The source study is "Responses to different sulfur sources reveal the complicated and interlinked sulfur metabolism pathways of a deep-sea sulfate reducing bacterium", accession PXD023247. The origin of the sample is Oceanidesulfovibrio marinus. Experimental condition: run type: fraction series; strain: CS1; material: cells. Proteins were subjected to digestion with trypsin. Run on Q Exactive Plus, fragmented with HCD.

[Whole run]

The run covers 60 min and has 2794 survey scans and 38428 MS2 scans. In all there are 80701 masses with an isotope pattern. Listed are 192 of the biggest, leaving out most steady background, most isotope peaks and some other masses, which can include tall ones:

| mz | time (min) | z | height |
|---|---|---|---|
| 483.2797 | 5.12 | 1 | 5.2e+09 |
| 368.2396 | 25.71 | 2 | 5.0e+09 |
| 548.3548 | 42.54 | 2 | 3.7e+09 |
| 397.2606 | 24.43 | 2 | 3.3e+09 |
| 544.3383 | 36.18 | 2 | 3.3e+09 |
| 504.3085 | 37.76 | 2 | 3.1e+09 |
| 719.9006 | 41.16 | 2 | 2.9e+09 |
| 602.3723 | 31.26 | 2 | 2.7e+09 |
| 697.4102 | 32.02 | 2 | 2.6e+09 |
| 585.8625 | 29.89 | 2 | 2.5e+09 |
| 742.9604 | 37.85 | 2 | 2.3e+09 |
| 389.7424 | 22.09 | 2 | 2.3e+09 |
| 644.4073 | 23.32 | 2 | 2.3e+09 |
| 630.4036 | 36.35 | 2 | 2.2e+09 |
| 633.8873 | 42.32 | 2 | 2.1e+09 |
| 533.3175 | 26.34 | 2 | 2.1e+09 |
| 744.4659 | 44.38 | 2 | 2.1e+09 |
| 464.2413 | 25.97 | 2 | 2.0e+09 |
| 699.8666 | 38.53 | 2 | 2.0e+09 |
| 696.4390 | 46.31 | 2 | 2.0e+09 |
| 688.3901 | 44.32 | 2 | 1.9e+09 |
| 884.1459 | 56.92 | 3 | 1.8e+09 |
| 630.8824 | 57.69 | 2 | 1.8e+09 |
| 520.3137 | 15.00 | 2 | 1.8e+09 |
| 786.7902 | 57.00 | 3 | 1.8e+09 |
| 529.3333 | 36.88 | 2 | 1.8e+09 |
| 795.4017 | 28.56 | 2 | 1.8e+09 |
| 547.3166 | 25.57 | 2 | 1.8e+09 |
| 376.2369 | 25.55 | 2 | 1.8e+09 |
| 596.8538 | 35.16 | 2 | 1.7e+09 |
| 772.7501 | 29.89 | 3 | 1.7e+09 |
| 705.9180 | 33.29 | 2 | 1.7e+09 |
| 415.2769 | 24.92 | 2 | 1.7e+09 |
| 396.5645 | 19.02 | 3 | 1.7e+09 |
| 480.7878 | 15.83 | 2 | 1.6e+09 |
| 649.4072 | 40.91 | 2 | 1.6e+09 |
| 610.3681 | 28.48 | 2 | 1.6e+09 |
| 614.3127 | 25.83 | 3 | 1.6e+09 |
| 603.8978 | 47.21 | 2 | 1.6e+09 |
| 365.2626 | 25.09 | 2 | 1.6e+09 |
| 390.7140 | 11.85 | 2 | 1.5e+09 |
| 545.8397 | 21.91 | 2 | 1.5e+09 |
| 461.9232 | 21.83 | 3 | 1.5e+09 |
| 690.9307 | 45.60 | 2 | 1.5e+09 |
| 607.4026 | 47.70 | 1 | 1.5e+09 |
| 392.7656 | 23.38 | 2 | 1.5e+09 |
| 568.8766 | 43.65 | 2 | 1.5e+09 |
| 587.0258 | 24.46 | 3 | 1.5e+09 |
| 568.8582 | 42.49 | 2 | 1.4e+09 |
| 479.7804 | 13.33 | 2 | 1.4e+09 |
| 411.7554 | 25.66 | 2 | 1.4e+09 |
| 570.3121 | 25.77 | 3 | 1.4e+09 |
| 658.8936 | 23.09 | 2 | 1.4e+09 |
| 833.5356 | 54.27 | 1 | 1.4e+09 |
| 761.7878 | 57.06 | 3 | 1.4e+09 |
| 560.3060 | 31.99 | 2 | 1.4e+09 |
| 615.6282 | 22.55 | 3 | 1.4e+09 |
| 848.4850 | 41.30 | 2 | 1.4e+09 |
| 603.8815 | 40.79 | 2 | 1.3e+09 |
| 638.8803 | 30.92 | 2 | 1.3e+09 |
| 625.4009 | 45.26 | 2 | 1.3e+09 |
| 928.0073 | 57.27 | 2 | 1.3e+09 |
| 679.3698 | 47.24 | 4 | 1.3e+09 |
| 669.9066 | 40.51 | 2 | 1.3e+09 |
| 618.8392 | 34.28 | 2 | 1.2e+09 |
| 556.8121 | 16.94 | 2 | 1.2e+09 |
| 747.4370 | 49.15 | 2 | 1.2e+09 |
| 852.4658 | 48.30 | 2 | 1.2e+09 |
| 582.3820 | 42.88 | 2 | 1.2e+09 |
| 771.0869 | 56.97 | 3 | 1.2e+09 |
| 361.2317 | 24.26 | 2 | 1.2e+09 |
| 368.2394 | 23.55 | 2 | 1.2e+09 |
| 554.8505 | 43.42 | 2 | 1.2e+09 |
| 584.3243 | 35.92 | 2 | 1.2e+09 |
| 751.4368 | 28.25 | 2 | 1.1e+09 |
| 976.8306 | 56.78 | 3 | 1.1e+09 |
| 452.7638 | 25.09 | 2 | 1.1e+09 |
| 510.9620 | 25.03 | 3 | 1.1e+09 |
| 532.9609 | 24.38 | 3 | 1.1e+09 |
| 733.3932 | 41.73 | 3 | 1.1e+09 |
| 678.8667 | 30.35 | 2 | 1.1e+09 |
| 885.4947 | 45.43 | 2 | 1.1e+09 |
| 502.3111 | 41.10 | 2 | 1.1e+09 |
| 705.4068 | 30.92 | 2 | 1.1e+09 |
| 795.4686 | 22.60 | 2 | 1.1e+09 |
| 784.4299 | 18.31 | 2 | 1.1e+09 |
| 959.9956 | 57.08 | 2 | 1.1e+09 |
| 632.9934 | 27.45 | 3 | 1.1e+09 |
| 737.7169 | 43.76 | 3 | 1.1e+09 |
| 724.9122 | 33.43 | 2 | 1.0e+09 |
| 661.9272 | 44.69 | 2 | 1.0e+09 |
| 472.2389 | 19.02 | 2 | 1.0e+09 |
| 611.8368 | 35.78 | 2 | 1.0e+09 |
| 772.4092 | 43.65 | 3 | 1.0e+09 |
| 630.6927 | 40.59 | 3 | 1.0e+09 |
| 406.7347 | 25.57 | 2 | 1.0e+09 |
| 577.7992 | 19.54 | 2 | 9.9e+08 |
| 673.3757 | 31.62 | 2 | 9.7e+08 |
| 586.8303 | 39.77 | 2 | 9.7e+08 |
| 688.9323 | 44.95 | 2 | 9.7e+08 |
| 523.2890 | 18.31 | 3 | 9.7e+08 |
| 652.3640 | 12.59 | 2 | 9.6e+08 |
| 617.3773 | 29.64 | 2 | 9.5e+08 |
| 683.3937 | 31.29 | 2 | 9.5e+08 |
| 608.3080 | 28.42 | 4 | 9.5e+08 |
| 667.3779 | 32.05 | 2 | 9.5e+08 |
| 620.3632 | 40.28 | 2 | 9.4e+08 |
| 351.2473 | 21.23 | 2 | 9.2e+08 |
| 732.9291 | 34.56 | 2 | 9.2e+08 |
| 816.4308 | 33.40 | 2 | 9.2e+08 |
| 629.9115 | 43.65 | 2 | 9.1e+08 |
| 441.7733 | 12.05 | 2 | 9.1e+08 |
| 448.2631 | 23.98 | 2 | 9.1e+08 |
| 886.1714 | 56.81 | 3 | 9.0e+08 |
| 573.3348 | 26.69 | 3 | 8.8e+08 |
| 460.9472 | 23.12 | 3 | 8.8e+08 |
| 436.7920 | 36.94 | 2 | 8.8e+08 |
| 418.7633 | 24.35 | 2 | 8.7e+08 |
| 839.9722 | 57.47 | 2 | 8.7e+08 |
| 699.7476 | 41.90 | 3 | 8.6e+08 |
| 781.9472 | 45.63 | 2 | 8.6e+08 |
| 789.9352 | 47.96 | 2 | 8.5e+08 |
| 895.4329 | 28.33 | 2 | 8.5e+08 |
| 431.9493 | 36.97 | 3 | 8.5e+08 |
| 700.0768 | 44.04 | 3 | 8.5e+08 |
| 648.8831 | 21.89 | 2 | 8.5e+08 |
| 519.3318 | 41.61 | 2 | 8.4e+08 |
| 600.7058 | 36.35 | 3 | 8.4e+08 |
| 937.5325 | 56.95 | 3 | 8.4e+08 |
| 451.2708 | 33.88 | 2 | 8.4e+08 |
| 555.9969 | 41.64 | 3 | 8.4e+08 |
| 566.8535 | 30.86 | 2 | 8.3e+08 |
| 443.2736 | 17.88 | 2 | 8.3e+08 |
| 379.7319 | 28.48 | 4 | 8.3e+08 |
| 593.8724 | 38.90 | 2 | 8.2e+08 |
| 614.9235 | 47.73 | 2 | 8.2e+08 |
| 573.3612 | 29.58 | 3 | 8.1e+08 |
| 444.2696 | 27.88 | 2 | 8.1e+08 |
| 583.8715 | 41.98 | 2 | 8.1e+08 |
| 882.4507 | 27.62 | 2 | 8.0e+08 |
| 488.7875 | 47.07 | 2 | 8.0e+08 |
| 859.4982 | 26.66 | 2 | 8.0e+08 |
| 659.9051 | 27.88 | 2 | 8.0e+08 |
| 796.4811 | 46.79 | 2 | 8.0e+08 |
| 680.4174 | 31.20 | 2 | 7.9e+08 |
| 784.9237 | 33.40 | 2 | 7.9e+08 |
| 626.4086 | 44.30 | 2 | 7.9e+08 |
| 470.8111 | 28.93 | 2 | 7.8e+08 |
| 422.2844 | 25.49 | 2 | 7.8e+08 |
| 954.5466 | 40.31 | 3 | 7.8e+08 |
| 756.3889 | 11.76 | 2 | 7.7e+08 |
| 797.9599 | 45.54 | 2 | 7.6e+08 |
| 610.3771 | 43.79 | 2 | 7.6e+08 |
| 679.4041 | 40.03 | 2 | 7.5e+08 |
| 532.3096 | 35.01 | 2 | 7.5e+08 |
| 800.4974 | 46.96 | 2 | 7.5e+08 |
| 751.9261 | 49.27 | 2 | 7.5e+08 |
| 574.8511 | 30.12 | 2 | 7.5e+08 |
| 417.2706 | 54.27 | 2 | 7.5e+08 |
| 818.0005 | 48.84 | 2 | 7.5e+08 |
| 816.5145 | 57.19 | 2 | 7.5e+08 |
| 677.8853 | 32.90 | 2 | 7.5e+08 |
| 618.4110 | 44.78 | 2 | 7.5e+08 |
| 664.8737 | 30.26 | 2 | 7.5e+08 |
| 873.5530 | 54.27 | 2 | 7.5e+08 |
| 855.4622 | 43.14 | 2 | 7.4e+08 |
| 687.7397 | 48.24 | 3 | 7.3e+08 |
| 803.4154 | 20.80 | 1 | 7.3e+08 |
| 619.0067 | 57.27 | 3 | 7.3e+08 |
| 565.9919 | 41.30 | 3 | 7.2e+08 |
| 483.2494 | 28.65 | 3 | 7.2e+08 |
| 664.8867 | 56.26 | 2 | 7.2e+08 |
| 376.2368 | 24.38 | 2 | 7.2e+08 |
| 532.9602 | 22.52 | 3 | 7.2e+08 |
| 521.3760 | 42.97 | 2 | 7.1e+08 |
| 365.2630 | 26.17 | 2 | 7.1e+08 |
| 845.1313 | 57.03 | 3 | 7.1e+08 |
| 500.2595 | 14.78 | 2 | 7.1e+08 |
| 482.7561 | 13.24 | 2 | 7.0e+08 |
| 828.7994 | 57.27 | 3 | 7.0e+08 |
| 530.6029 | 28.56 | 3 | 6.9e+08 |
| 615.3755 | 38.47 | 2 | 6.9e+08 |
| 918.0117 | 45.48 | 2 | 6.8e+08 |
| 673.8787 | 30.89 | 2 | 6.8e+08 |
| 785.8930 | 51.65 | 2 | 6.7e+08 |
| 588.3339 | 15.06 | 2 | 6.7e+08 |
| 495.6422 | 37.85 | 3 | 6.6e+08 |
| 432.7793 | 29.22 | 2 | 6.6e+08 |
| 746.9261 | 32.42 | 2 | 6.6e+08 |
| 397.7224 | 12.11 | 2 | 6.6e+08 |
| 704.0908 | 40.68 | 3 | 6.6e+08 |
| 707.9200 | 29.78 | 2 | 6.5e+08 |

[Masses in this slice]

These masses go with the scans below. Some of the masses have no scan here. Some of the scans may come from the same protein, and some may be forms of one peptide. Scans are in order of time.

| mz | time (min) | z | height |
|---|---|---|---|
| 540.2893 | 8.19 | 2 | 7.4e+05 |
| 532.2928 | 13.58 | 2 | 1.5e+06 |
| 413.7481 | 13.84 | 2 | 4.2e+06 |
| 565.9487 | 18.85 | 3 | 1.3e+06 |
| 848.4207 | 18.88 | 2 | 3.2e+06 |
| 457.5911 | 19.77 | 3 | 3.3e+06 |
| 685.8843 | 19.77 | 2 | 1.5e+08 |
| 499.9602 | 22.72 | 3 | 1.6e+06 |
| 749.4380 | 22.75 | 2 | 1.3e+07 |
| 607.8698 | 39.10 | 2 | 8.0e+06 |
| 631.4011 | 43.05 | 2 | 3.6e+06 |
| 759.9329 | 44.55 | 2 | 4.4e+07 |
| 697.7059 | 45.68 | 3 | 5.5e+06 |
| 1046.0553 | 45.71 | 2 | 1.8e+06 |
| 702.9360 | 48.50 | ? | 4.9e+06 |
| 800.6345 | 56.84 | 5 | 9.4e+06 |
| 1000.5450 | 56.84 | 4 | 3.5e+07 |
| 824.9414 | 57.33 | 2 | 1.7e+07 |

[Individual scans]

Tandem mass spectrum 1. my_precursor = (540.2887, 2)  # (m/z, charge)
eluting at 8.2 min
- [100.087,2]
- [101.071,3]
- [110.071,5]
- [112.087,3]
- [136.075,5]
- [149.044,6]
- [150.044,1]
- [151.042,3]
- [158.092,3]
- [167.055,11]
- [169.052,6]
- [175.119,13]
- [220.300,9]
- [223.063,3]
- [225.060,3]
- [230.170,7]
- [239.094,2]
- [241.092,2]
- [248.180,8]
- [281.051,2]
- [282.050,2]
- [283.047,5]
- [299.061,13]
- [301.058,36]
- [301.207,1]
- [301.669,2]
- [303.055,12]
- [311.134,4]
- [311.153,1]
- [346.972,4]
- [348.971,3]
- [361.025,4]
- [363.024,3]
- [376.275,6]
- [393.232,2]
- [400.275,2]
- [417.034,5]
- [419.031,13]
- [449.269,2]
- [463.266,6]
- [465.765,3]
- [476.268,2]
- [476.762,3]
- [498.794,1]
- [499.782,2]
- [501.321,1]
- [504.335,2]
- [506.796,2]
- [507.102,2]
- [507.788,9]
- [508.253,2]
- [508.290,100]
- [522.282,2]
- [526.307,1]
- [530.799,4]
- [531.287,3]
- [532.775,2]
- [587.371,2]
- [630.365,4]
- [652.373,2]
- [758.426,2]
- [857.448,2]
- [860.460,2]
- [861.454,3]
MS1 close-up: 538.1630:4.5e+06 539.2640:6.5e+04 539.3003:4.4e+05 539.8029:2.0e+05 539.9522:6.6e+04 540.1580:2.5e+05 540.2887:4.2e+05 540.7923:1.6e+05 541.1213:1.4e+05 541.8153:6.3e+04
Sequence: (tmt)-AVTEQM(ox)R (90%)
Source protein: Transcriptional regulator (DQK91_05655, A0A6P1ZJH2)
Marked peaks: 101.071: immonium Q, 112.087: immonium R-NH3, 158.092: y1-NH3, 175.119: y1, 230.170: cleaved tag, 301.207: b1, 400.275: b2, 501.321: b3, 508.290: p-CH4SO^2, 531.287: p-H2O^2, 630.365: b4, 758.426: b5

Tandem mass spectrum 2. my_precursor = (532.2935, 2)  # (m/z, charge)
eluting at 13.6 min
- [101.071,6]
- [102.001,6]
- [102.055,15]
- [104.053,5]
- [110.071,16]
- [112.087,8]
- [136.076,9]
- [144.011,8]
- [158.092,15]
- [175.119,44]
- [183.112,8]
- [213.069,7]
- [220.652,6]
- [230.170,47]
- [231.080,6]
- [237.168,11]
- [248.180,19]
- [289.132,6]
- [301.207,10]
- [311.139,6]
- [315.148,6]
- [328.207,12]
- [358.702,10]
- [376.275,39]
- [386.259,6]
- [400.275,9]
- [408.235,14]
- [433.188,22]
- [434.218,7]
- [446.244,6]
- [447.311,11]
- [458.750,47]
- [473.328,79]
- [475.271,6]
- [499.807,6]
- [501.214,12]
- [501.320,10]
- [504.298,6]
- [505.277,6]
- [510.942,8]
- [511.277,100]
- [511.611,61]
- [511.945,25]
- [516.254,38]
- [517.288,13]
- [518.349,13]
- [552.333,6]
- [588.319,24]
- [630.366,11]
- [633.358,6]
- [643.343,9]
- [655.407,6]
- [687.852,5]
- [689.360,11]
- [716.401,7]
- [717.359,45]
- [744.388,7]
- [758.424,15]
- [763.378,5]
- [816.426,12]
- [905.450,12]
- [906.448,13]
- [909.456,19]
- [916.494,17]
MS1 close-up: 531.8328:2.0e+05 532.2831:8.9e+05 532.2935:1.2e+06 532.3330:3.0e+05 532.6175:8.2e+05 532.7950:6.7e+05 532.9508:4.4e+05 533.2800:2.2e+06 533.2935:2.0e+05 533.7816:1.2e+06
Compared with scan 1, this peptide measures about 15.99 Da lighter. The peaks in common include that scan's b1, b2, b3, b4, b5 and y1.
Sequence: (tmt)-AVTEQMR (98%)
Source protein: Transcriptional regulator (DQK91_05655, A0A6P1ZJH2)
Marked peaks: 101.071: immonium Q, 102.055: immonium E, 104.053: immonium M, 112.087: immonium R-NH3, 158.092: y1-NH3, 175.119: y1, 230.170: cleaved tag, 289.132: y2-NH3, 301.207: b1, 400.275: b2, 434.218: y3, 473.328: a3, 501.320: b3, 630.366: b4, 758.424: b5, 763.378: y6

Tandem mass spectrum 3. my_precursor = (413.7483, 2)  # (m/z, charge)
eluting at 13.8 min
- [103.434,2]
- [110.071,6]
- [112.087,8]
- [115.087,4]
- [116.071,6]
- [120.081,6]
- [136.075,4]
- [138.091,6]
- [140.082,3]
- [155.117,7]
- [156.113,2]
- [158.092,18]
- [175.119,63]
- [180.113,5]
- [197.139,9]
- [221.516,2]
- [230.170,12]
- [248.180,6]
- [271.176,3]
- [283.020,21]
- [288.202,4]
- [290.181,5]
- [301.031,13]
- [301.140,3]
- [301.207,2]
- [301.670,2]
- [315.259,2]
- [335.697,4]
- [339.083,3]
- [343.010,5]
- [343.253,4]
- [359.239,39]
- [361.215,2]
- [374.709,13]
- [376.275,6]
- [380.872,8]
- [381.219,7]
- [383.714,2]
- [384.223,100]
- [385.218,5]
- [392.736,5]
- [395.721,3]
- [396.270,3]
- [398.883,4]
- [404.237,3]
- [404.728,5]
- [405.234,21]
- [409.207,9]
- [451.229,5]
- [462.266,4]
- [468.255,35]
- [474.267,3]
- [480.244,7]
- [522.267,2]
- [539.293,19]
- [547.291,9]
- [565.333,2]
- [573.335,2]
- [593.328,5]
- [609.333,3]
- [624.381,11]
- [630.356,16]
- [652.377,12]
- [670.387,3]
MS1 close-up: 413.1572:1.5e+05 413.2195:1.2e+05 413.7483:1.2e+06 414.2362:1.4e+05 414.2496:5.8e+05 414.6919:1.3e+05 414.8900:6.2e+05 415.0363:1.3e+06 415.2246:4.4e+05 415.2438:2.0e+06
Sequence: RPSTPLR (90%)
Source protein: Transcriptional regulator (DQK91_05655, A0A6P1ZJH2)
Marked peaks: 112.087: immonium R-NH3, 158.092: y1-NH3, 175.119: y1, 271.176: y2-NH3, 288.202: y2, 335.697: y6^2, 405.234: p-NH3^2, 522.267: b5-NH3, 539.293: b5, 573.335: y5, 624.381: a6, 652.377: b6, 670.387: y6

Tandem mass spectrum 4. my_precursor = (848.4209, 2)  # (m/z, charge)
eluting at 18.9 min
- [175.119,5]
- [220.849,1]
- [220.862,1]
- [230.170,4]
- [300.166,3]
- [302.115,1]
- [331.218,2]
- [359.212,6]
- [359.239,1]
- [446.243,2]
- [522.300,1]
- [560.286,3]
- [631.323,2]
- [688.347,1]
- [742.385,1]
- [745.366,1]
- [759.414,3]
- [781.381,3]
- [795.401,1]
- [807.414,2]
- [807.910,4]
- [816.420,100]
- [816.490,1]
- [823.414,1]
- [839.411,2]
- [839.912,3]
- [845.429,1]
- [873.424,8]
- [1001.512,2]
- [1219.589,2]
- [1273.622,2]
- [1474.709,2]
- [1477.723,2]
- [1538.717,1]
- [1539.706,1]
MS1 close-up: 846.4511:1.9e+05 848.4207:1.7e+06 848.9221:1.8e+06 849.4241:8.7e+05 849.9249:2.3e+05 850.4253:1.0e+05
Sequence: (tmt)-ESNAGGQPGM(ox)YLAR (99%)
Source protein: Aldehyde ferredoxin oxidoreductase (DQK91_14670, A0A6P1ZDK1)
Marked peaks: 175.119: y1, 230.170: cleaved tag, 302.115: internal PGM(ox), 331.218: a1, 359.212: b1, 359.239: y3, 446.243: b2, 522.300: y4, 560.286: b3, 631.323: b4, 688.347: b5, 745.366: b6, 759.414: y7-CH4SO, 816.420: p-CH4SO^2, 823.414: y7, 839.411: p-H2O^2, 839.912: p-NH3^2, 845.429: a7, 873.424: b7, 1001.512: y10-CH4SO, 1273.622: y13-CH4SO

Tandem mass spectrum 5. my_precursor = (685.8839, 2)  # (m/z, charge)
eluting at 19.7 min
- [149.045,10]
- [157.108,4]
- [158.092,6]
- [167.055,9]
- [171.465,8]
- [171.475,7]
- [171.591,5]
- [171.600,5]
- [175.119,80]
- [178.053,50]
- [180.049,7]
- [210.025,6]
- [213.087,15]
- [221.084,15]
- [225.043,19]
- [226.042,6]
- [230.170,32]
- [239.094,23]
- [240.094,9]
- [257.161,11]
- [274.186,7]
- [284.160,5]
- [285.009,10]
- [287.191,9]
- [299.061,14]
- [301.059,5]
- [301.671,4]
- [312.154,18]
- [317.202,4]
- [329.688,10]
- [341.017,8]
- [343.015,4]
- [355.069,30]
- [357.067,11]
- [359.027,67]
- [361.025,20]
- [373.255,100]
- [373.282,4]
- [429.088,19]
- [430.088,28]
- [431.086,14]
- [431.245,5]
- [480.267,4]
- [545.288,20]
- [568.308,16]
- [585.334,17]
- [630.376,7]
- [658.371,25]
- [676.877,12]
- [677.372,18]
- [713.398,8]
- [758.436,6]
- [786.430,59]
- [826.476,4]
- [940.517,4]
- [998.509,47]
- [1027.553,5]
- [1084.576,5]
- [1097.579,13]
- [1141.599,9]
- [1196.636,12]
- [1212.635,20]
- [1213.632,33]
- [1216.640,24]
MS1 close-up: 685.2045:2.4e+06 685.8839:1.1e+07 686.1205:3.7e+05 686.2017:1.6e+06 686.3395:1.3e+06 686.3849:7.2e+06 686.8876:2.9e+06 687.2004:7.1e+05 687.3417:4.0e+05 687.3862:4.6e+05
Sequence: (tmt)-GGSNIQPDVVR (99%)
Source protein: quinolinate synthase (DQK91_05575, A0A6P1ZJ89)
Marked peaks: 157.108: y1-H2O, 158.092: y1-NH3, 175.119: y1, 213.087: internal PD, 230.170: cleaved tag, 257.161: y2-NH3, 274.186: y2, 287.191: b1, 312.154: internal PDV, 373.255: y3, 431.245: b3, 545.288: b4, 568.308: y5-NH3, 585.334: y5, 630.376: a5, 658.371: b5, 676.877: p-H2O^2, 677.372: p-NH3^2, 713.398: y6, 758.436: a6, 786.430: b6, 826.476: y7, 940.517: y8, 998.509: b8, 1027.553: y9, 1084.576: y10, 1097.579: b9, 1196.636: b10

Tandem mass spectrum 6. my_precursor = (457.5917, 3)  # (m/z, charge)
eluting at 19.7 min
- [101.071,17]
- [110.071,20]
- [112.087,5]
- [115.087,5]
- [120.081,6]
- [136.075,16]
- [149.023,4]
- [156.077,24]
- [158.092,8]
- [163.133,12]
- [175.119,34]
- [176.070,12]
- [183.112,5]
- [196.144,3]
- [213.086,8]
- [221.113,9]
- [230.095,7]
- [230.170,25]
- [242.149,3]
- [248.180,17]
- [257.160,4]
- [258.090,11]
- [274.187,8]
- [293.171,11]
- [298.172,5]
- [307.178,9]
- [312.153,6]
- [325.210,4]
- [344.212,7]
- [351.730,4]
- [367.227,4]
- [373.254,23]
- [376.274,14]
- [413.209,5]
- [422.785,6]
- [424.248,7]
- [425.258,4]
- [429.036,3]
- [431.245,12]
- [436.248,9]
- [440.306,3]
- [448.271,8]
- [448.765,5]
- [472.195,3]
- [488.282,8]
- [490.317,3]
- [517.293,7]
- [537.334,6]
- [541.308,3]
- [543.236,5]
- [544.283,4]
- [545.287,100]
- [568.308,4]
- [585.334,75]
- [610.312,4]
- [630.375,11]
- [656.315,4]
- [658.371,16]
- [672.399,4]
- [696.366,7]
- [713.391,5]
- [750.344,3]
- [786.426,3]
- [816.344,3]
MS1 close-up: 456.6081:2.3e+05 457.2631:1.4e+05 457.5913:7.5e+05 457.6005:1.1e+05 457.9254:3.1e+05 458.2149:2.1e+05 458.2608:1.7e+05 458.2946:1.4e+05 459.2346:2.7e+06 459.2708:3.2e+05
Same neutral mass as scan 5, at another charge and at about the same time. Shared peaks include that scan's b4, b5, b6, y1, y2, y3, y5 and y6.
Sequence: (tmt)-GGSNIQPDVVR (99%)
Source protein: quinolinate synthase (DQK91_05575, A0A6P1ZJ89)
Marked peaks: 101.071: immonium Q, 112.087: immonium R-NH3, 158.092: y1-NH3, 175.119: y1, 213.086: internal PD, 230.170: cleaved tag, 242.149: internal IQ, 257.160: y2-NH3, 274.187: y2, 293.171: y5^2, 312.153: internal PDV, 344.212: b2, 373.254: y3, 431.245: b3, 488.282: y4, 517.293: a4, 545.287: b4, 568.308: y5-NH3, 585.334: y5, 630.375: a5, 658.371: b5, 696.366: y6-NH3, 713.391: y6, 786.426: b6

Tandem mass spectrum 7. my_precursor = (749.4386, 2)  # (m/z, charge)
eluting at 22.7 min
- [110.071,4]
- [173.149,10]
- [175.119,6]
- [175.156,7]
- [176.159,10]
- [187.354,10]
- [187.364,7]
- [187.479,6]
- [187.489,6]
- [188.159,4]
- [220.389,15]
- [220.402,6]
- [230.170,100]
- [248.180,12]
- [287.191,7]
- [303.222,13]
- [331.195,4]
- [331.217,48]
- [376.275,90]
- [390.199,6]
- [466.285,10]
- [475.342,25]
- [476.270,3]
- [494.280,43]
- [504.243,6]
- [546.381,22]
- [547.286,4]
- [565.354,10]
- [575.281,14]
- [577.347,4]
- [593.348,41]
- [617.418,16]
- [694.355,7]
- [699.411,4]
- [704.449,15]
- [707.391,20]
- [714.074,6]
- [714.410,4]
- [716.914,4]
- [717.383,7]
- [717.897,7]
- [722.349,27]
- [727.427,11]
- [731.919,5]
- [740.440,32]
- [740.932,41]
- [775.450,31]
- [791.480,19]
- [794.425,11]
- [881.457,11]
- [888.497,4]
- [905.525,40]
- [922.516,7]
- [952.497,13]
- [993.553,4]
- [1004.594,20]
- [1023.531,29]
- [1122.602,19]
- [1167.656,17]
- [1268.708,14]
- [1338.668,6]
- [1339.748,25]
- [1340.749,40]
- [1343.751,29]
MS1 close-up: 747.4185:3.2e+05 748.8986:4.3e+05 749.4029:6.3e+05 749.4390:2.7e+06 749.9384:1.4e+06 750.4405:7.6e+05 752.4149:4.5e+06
Sequence: (tmt)-TYVNSSAAVK(tmt) (99%)
Source protein: quinolinate synthase (DQK91_05575, A0A6P1ZJ89)
Marked peaks: 230.170: cleaved tag, 303.222: a1, 331.217: b1, 376.275: y1, 466.285: a2, 475.342: y2, 476.270: b2-H2O, 494.280: b2, 546.381: y3, 565.354: a3, 593.348: b3, 617.418: y4, 704.449: y5, 707.391: b4, 791.480: y6, 794.425: b5, 881.457: b6, 888.497: y7-NH3, 905.525: y7, 952.497: b7, 1004.594: y8, 1023.531: b8, 1122.602: b9, 1167.656: y9

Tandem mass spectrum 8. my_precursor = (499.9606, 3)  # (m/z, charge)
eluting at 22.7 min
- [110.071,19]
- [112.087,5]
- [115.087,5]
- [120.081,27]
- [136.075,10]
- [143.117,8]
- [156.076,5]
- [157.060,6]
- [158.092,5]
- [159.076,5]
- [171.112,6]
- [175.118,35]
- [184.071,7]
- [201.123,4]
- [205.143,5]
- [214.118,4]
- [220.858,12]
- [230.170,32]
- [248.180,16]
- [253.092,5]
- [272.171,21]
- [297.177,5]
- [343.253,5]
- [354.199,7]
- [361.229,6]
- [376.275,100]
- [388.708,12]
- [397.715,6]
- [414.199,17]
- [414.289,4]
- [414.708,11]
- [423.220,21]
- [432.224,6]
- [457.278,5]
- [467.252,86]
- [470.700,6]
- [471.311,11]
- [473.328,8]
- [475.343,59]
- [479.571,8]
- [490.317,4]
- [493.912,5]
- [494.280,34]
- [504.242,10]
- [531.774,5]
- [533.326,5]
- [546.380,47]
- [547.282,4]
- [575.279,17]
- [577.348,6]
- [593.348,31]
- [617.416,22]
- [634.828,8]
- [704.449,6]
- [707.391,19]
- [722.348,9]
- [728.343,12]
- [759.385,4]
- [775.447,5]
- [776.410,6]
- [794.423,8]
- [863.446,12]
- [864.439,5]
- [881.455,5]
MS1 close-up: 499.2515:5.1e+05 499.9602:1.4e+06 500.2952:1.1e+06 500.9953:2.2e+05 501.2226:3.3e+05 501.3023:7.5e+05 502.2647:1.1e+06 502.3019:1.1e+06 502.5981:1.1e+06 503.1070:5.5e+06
The same neutral mass as scan 7, in a different charge state and at about the same time. Shared peaks include that scan's b4, b5, b6, y1, y2, y3, y4 and y5.
Sequence: (tmt)-TYVNSSAAVK(tmt) (99%)
Source protein: quinolinate synthase (DQK91_05575, A0A6P1ZJ89)
Marked peaks: 136.075: immonium Y, 230.170: cleaved tag, 376.275: y1, 475.343: y2, 494.280: b2, 546.380: y3, 593.348: b3, 617.416: y4, 704.449: y5, 707.391: b4, 776.410: b5-H2O, 794.423: b5, 863.446: b6-H2O, 881.455: b6

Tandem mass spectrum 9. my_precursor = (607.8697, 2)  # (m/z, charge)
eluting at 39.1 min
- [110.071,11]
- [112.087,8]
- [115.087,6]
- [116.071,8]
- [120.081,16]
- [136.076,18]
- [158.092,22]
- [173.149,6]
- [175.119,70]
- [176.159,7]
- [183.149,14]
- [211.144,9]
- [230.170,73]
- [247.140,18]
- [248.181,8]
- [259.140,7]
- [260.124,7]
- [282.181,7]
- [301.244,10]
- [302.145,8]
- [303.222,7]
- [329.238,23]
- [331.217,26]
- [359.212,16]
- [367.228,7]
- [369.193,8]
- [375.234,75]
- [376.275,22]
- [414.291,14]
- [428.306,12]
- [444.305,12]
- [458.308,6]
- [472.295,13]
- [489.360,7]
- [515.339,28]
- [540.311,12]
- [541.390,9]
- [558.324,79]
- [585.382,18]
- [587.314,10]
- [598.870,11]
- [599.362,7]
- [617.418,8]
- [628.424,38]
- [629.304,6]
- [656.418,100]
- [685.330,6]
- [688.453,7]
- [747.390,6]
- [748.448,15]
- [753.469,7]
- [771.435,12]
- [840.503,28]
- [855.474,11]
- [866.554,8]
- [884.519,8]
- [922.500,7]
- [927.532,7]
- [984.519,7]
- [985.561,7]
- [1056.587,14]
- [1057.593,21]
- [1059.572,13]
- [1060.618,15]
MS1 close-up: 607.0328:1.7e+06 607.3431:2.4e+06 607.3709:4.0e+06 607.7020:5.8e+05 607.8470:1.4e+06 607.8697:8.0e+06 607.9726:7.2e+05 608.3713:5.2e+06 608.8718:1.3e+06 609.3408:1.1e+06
Sequence: (tmt)-TLALPDSLR (99%)
Source protein: quinolinate synthase (DQK91_05575, A0A6P1ZJ89)
Marked peaks: 112.087: immonium R-NH3, 158.092: y1-NH3, 175.119: y1, 230.170: cleaved tag, 282.181: internal ALP, 303.222: a1, 331.217: b1, 375.234: y3, 444.305: b2, 515.339: b3, 587.314: y5, 628.424: b4, 771.435: y7, 840.503: b6, 884.519: y8, 927.532: b7

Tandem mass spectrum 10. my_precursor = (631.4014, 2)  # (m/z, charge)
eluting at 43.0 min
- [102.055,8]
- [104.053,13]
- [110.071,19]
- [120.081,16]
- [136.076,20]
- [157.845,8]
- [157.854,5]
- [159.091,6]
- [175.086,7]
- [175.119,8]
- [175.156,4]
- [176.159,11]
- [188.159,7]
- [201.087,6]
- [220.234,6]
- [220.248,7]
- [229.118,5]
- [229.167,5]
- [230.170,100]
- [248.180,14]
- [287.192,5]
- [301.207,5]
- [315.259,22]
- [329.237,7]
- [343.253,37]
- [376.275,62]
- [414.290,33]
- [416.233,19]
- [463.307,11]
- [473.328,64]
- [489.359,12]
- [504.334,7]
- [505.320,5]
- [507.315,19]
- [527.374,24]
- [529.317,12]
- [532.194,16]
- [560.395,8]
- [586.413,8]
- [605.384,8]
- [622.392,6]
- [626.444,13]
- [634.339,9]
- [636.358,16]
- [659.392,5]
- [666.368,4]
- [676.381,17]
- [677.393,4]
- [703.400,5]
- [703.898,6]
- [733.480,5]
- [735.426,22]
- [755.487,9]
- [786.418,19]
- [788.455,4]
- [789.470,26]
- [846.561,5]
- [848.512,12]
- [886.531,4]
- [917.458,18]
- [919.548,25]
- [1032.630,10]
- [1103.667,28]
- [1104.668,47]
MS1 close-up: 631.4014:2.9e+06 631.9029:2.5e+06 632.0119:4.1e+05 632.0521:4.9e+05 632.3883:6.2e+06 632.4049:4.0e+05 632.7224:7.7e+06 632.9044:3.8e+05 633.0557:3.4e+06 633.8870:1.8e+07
Sequence: (tmt)-IAIVEMK(tmt) (99%)
Source protein: Bacterioferritin (DQK91_04480, A0A6P1ZNE3)
Marked peaks: 102.055: immonium E, 104.053: immonium M, 230.170: cleaved tag, 315.259: a1, 343.253: b1, 376.275: y1, 414.290: b2, 507.315: y2, 527.374: b3, 622.392: p-H2O^2, 626.444: b4, 636.358: y3, 735.426: y4, 755.487: b5, 848.512: y5, 886.531: b6, 919.548: y6

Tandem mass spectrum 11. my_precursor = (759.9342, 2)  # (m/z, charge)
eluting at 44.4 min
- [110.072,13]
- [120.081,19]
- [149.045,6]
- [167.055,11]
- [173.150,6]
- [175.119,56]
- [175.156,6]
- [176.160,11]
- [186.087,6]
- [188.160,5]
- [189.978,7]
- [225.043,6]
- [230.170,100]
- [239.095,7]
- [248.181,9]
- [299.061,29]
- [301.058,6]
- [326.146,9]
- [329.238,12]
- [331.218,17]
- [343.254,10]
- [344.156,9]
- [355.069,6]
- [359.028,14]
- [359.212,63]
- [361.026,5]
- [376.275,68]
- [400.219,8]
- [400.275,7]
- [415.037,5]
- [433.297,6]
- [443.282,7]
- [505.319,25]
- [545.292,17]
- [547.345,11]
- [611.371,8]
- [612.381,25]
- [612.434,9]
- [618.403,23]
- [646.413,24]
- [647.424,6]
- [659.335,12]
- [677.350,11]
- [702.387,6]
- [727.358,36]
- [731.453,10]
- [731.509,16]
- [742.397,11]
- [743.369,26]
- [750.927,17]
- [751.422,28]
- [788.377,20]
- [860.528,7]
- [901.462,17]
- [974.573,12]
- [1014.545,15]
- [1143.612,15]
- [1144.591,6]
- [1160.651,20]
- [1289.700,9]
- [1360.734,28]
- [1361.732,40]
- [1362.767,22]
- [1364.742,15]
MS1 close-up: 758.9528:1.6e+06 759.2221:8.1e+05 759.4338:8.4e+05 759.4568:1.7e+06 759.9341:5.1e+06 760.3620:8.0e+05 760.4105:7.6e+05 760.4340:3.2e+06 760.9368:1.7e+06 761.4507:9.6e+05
Sequence: (tmt)-EWNELLEK(tmt) (99%)
Source protein: Bifunctional nuclease family protein (DQK91_09410, A0A6P1ZKL3)
Marked peaks: 230.170: cleaved tag, 331.218: a1, 359.212: b1, 376.275: y1, 505.319: y2, 545.292: b2, 618.403: y3, 659.335: b3, 750.927: p-H2O^2, 751.422: p-NH3^2, 788.377: b4, 860.528: y5, 901.462: b5, 974.573: y6, 1014.545: b6, 1160.651: y7

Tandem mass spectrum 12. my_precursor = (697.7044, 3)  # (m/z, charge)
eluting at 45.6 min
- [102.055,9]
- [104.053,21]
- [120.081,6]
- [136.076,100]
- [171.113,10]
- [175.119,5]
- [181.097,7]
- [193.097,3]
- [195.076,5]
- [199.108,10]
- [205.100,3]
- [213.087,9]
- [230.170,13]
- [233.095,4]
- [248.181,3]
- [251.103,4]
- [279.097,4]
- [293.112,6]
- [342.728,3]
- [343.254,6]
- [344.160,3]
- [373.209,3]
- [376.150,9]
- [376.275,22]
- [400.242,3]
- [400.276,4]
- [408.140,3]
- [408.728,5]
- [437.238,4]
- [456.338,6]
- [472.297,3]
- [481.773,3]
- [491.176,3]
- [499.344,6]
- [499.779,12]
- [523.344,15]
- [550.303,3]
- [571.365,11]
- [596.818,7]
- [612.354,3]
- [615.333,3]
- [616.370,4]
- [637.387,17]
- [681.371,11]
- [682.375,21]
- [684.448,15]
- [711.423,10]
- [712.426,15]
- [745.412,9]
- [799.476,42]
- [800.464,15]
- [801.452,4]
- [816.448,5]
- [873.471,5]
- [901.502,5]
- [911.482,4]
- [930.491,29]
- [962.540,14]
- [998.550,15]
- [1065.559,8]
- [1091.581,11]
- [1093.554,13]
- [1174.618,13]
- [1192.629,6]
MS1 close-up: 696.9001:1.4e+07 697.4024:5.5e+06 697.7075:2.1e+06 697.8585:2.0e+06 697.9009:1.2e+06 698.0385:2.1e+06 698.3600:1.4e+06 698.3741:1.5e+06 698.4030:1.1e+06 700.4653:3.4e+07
Sequence: (tmt)-ILC(cam)EAGGYPTYNFK(tmt) (99%)
Source protein: Aldehyde ferredoxin oxidoreductase (DQK91_14670, A0A6P1ZDK1)
Marked peaks: 102.055: immonium E, 120.081: immonium F, 136.076: immonium Y, 171.113: internal PT-CO, 181.097: internal PT-H2O, 199.108: internal PT, 230.170: cleaved tag, 343.254: b1, 376.275: y1, 456.338: b2, 499.779: y6^2, 523.344: y2, 616.370: b3, 637.387: y3, 745.412: b4, 816.448: b5, 873.471: b6, 901.502: y5, 930.491: b7, 998.550: y6, 1065.559: a8, 1093.554: b8

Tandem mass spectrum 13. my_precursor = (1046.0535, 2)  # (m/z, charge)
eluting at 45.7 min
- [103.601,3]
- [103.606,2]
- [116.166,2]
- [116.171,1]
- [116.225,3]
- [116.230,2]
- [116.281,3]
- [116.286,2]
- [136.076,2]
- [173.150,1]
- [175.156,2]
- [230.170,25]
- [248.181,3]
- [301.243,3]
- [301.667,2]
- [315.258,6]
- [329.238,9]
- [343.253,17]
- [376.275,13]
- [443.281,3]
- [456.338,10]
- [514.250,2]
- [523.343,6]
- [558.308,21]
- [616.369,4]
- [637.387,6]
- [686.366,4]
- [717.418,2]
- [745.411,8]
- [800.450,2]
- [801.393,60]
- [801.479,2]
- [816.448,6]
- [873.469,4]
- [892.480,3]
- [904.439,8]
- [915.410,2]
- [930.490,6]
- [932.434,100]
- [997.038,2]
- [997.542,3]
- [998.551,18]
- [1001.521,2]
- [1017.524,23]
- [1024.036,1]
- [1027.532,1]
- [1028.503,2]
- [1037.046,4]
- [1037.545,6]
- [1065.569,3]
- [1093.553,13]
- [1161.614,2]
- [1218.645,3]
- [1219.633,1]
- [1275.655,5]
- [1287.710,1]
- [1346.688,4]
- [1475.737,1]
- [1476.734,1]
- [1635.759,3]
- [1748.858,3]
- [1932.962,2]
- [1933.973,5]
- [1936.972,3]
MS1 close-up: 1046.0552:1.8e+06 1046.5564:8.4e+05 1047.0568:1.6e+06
The same neutral mass as scan 12, at another charge and at about the same time. Shared peaks include scan 12's b5, b6, b7, b8, y1, y2, y3 and y6.
Sequence: (tmt)-ILC(cam)EAGGYPTYNFK(tmt) (99%)
Source protein: Aldehyde ferredoxin oxidoreductase (DQK91_14670, A0A6P1ZDK1)
Marked peaks: 136.076: immonium Y, 230.170: cleaved tag, 315.258: a1, 343.253: b1, 376.275: y1, 456.338: b2, 523.343: y2, 616.369: b3, 637.387: y3, 717.418: a4, 745.411: b4, 800.450: y4, 816.448: b5, 873.469: b6, 930.490: b7, 998.551: y6, 1037.046: p-H2O^2, 1037.545: p-NH3^2, 1093.553: b8, 1161.614: y7, 1218.645: y8, 1275.655: y9, 1346.688: y10, 1475.737: y11, 1476.734: y11+i, 1635.759: y12, 1748.858: y13

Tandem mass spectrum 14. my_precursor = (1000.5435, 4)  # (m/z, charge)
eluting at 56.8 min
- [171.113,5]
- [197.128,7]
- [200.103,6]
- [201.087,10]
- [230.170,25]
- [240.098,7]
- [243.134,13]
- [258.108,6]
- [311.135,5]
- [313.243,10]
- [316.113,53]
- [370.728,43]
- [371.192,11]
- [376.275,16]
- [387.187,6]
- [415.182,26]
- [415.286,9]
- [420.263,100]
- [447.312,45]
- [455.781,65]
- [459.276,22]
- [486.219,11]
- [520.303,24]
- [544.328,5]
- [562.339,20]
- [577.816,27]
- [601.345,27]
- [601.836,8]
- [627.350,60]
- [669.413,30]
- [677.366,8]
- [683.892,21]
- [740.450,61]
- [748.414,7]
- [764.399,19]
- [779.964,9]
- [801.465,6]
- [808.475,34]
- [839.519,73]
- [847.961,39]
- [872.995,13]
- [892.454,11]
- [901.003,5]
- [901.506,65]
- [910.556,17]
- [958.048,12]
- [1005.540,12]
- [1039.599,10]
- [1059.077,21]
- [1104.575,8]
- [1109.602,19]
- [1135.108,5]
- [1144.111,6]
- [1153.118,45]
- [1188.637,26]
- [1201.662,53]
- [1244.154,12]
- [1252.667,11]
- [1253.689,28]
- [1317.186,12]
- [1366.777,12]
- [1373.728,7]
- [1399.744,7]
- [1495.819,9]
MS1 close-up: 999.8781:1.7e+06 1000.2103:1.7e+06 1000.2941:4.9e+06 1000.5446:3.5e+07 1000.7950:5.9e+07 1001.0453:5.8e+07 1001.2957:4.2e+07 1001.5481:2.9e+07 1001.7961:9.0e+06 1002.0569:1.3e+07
Sequence: (tmt)-ASAPIAVAEDVLEQASTDSIGEGK(tmt)PVLQSDDAK(tmt) (99%)
Source protein: Bifunctional nuclease family protein (DQK91_09410, A0A6P1ZKL3)
Marked peaks: 171.113: internal AV, 197.128: internal PV, 200.103: internal QA, 201.087: internal AE, 230.170: cleaved tag, 240.098: internal EQ-H2O, 243.134: internal LE, 258.108: internal EQ, 316.113: internal AED, 371.192: internal LEQ, 376.275: y1, 387.187: internal SIGE, 415.182: internal VAED, 415.286: internal GK(tmt), 447.312: y2, 459.276: b3, 544.328: y3-H2O, 562.339: y3, 669.413: b5, 677.366: y4, 740.450: b6, 764.399: y5, 779.964: y10^2, 808.475: y11^2, 839.519: b7, 872.995: y12^2, 892.454: y6, 901.506: y13^2, 910.556: b8, 958.048: y14^2, 1005.540: y7, 1039.599: b9, 1059.077: y16^2, 1109.602: y17^2, 1144.111: y18-H2O^2, 1153.118: y18^2, 1188.637: y19^2, 1201.662: y9, 1244.154: y20-NH3^2, 1252.667: y20^2, 1253.689: b11, 1317.186: y21^2, 1366.777: b12, 1373.728: y22^2, 1399.744: b24^2, 1495.819: b13

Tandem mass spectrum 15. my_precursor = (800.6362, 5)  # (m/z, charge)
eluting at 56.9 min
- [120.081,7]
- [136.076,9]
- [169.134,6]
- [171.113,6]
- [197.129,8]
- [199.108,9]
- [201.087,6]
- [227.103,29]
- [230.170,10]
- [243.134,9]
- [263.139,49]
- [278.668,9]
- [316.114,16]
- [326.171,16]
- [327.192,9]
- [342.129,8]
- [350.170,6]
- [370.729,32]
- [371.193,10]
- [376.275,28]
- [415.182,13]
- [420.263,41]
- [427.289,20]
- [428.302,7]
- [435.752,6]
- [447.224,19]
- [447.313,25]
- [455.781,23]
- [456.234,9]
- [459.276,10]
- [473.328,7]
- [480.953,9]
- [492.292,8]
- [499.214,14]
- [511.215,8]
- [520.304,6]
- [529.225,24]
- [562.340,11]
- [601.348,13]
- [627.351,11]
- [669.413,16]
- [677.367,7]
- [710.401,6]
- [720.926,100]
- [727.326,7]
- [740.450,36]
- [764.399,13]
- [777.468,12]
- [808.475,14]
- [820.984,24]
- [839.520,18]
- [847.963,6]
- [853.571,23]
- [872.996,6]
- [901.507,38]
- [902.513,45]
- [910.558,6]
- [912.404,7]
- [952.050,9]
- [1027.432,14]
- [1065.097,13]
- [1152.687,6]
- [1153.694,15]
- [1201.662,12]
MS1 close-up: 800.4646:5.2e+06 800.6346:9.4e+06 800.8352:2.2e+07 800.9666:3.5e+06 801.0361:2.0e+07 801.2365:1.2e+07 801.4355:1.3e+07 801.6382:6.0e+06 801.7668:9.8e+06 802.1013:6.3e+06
Same neutral mass as scan 14, in a different charge state and at about the same time. Shared peaks include scan 14's y2, y3, y4, y5, y9, y11^2, y12^2 and y13^2.
Sequence: (tmt)-ASAPIAVAEDVLEQASTDSIGEGK(tmt)PVLQSDDAK(tmt) (90%)
Source protein: Bifunctional nuclease family protein (DQK91_09410, A0A6P1ZKL3)
Marked peaks: 230.170: cleaved tag, 316.114: internal AED, 371.193: internal LEQ, 376.275: y1, 415.182: internal VAED, 447.313: y2, 459.276: b3, 562.340: y3, 601.348: internal GEGK(tmt), 669.413: b5, 677.367: y4, 740.450: b6, 764.399: y5, 808.475: y11^2, 839.520: b7, 872.996: y12^2, 901.507: y13^2, 910.558: b8, 1201.662: y9

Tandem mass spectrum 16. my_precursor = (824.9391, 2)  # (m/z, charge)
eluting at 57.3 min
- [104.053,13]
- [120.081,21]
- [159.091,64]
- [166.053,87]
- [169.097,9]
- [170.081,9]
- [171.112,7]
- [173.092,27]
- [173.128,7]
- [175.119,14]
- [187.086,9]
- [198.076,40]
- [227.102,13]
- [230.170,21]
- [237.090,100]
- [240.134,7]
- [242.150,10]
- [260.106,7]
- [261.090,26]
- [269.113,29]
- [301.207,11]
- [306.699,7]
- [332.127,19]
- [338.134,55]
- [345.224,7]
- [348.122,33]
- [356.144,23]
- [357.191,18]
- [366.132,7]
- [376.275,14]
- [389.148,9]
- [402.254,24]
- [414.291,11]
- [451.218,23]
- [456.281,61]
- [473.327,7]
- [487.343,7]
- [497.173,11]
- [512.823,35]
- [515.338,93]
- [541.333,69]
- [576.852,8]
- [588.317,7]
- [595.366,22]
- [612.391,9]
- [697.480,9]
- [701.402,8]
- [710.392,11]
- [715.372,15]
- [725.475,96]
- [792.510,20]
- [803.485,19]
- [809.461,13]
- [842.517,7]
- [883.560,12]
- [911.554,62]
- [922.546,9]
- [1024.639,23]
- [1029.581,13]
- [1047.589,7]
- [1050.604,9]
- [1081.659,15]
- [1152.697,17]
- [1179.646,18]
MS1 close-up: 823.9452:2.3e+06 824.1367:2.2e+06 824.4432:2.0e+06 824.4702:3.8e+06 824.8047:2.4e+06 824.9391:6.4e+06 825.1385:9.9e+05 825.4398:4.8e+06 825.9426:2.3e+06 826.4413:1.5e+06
Sequence: (tmt)-TALPIWIGAMEAM(ox) (99%)
Source protein: Bifunctional nuclease family protein (DQK91_09410, A0A6P1ZKL3)
Marked peaks: 104.053: immonium M, 159.091: immonium W, 166.053: y1, 171.112: internal IG, 173.092: y2-CH4SO, 230.170: cleaved tag, 237.090: y2, 242.150: internal IGA, 260.106: internal GAM, 261.090: internal ME, 332.127: internal AME, 348.122: y3-H2O, 357.191: internal WIG, 366.132: y3, 389.148: internal GAME, 402.254: b2, 487.343: a3, 497.173: y4, 515.338: b3, 612.391: b4, 697.480: a5, 725.475: b5, 883.560: a6, 911.554: b6, 1024.639: b7, 1081.659: b8, 1152.697: b9

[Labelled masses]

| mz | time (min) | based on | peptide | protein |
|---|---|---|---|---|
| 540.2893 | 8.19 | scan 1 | (tmt)-AVTEQM(ox)R | Transcriptional regulator (A0A6P1ZJH2) |
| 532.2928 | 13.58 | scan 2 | (tmt)-AVTEQMR | Transcriptional regulator (A0A6P1ZJH2) |
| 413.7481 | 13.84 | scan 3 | RPSTPLR | Transcriptional regulator (A0A6P1ZJH2) |
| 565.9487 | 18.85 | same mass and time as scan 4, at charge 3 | (tmt)-ESNAGGQPGM(ox)YLAR | Aldehyde ferredoxin oxidoreductase (A0A6P1ZDK1) |
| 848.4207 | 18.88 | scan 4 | (tmt)-ESNAGGQPGM(ox)YLAR | Aldehyde ferredoxin oxidoreductase (A0A6P1ZDK1) |
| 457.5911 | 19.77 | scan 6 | (tmt)-GGSNIQPDVVR | quinolinate synthase (A0A6P1ZJ89) |
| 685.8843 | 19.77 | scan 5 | (tmt)-GGSNIQPDVVR | quinolinate synthase (A0A6P1ZJ89) |
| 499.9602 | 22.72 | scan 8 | (tmt)-TYVNSSAAVK(tmt) | quinolinate synthase (A0A6P1ZJ89) |
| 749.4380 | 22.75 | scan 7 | (tmt)-TYVNSSAAVK(tmt) | quinolinate synthase (A0A6P1ZJ89) |
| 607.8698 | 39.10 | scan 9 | (tmt)-TLALPDSLR | quinolinate synthase (A0A6P1ZJ89) |
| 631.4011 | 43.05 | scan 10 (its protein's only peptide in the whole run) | (tmt)-IAIVEMK(tmt) | Bacterioferritin (A0A6P1ZNE3) (rests on one peptide) |
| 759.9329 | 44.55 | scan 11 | (tmt)-EWNELLEK(tmt) | Bifunctional nuclease family protein (A0A6P1ZKL3) |
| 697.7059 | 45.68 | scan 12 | (tmt)-ILC(cam)EAGGYPTYNFK(tmt) | Aldehyde ferredoxin oxidoreductase (A0A6P1ZDK1) |
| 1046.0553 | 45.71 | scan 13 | (tmt)-ILC(cam)EAGGYPTYNFK(tmt) | Aldehyde ferredoxin oxidoreductase (A0A6P1ZDK1) |
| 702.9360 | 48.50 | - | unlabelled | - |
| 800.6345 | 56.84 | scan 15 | (tmt)-ASAPIAVAEDVLEQASTDSIGEGK(tmt)PVLQSDDAK(tmt) | Bifunctional nuclease family protein (A0A6P1ZKL3) |
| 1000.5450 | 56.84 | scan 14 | (tmt)-ASAPIAVAEDVLEQASTDSIGEGK(tmt)PVLQSDDAK(tmt) | Bifunctional nuclease family protein (A0A6P1ZKL3) |
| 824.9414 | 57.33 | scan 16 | (tmt)-TALPIWIGAMEAM(ox) | Bifunctional nuclease family protein (A0A6P1ZKL3) |

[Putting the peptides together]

- Scans 1, 2 and 3: 2 peptides of Transcriptional regulator (DQK91_05655, A0A6P1ZJH2). These scans cover residues 147-153 and 233-239 of its 708 residues.
- Scans 4, 12 and 13: 2 peptides of Aldehyde ferredoxin oxidoreductase (DQK91_14670, A0A6P1ZDK1). These scans cover residues 87-100 and 254-267 of its 579 residues.
- Scans 5, 6, 7, 8 and 9: 3 peptides of quinolinate synthase (DQK91_05575, A0A6P1ZJ89). These scans cover residues 116-125, 170-178 and 186-196 of its 352 residues.
- Scans 11, 14, 15 and 16: 3 peptides of Bifunctional nuclease family protein (DQK91_09410, A0A6P1ZKL3). These scans cover residues 29-41 and 114-154 of its 164 residues.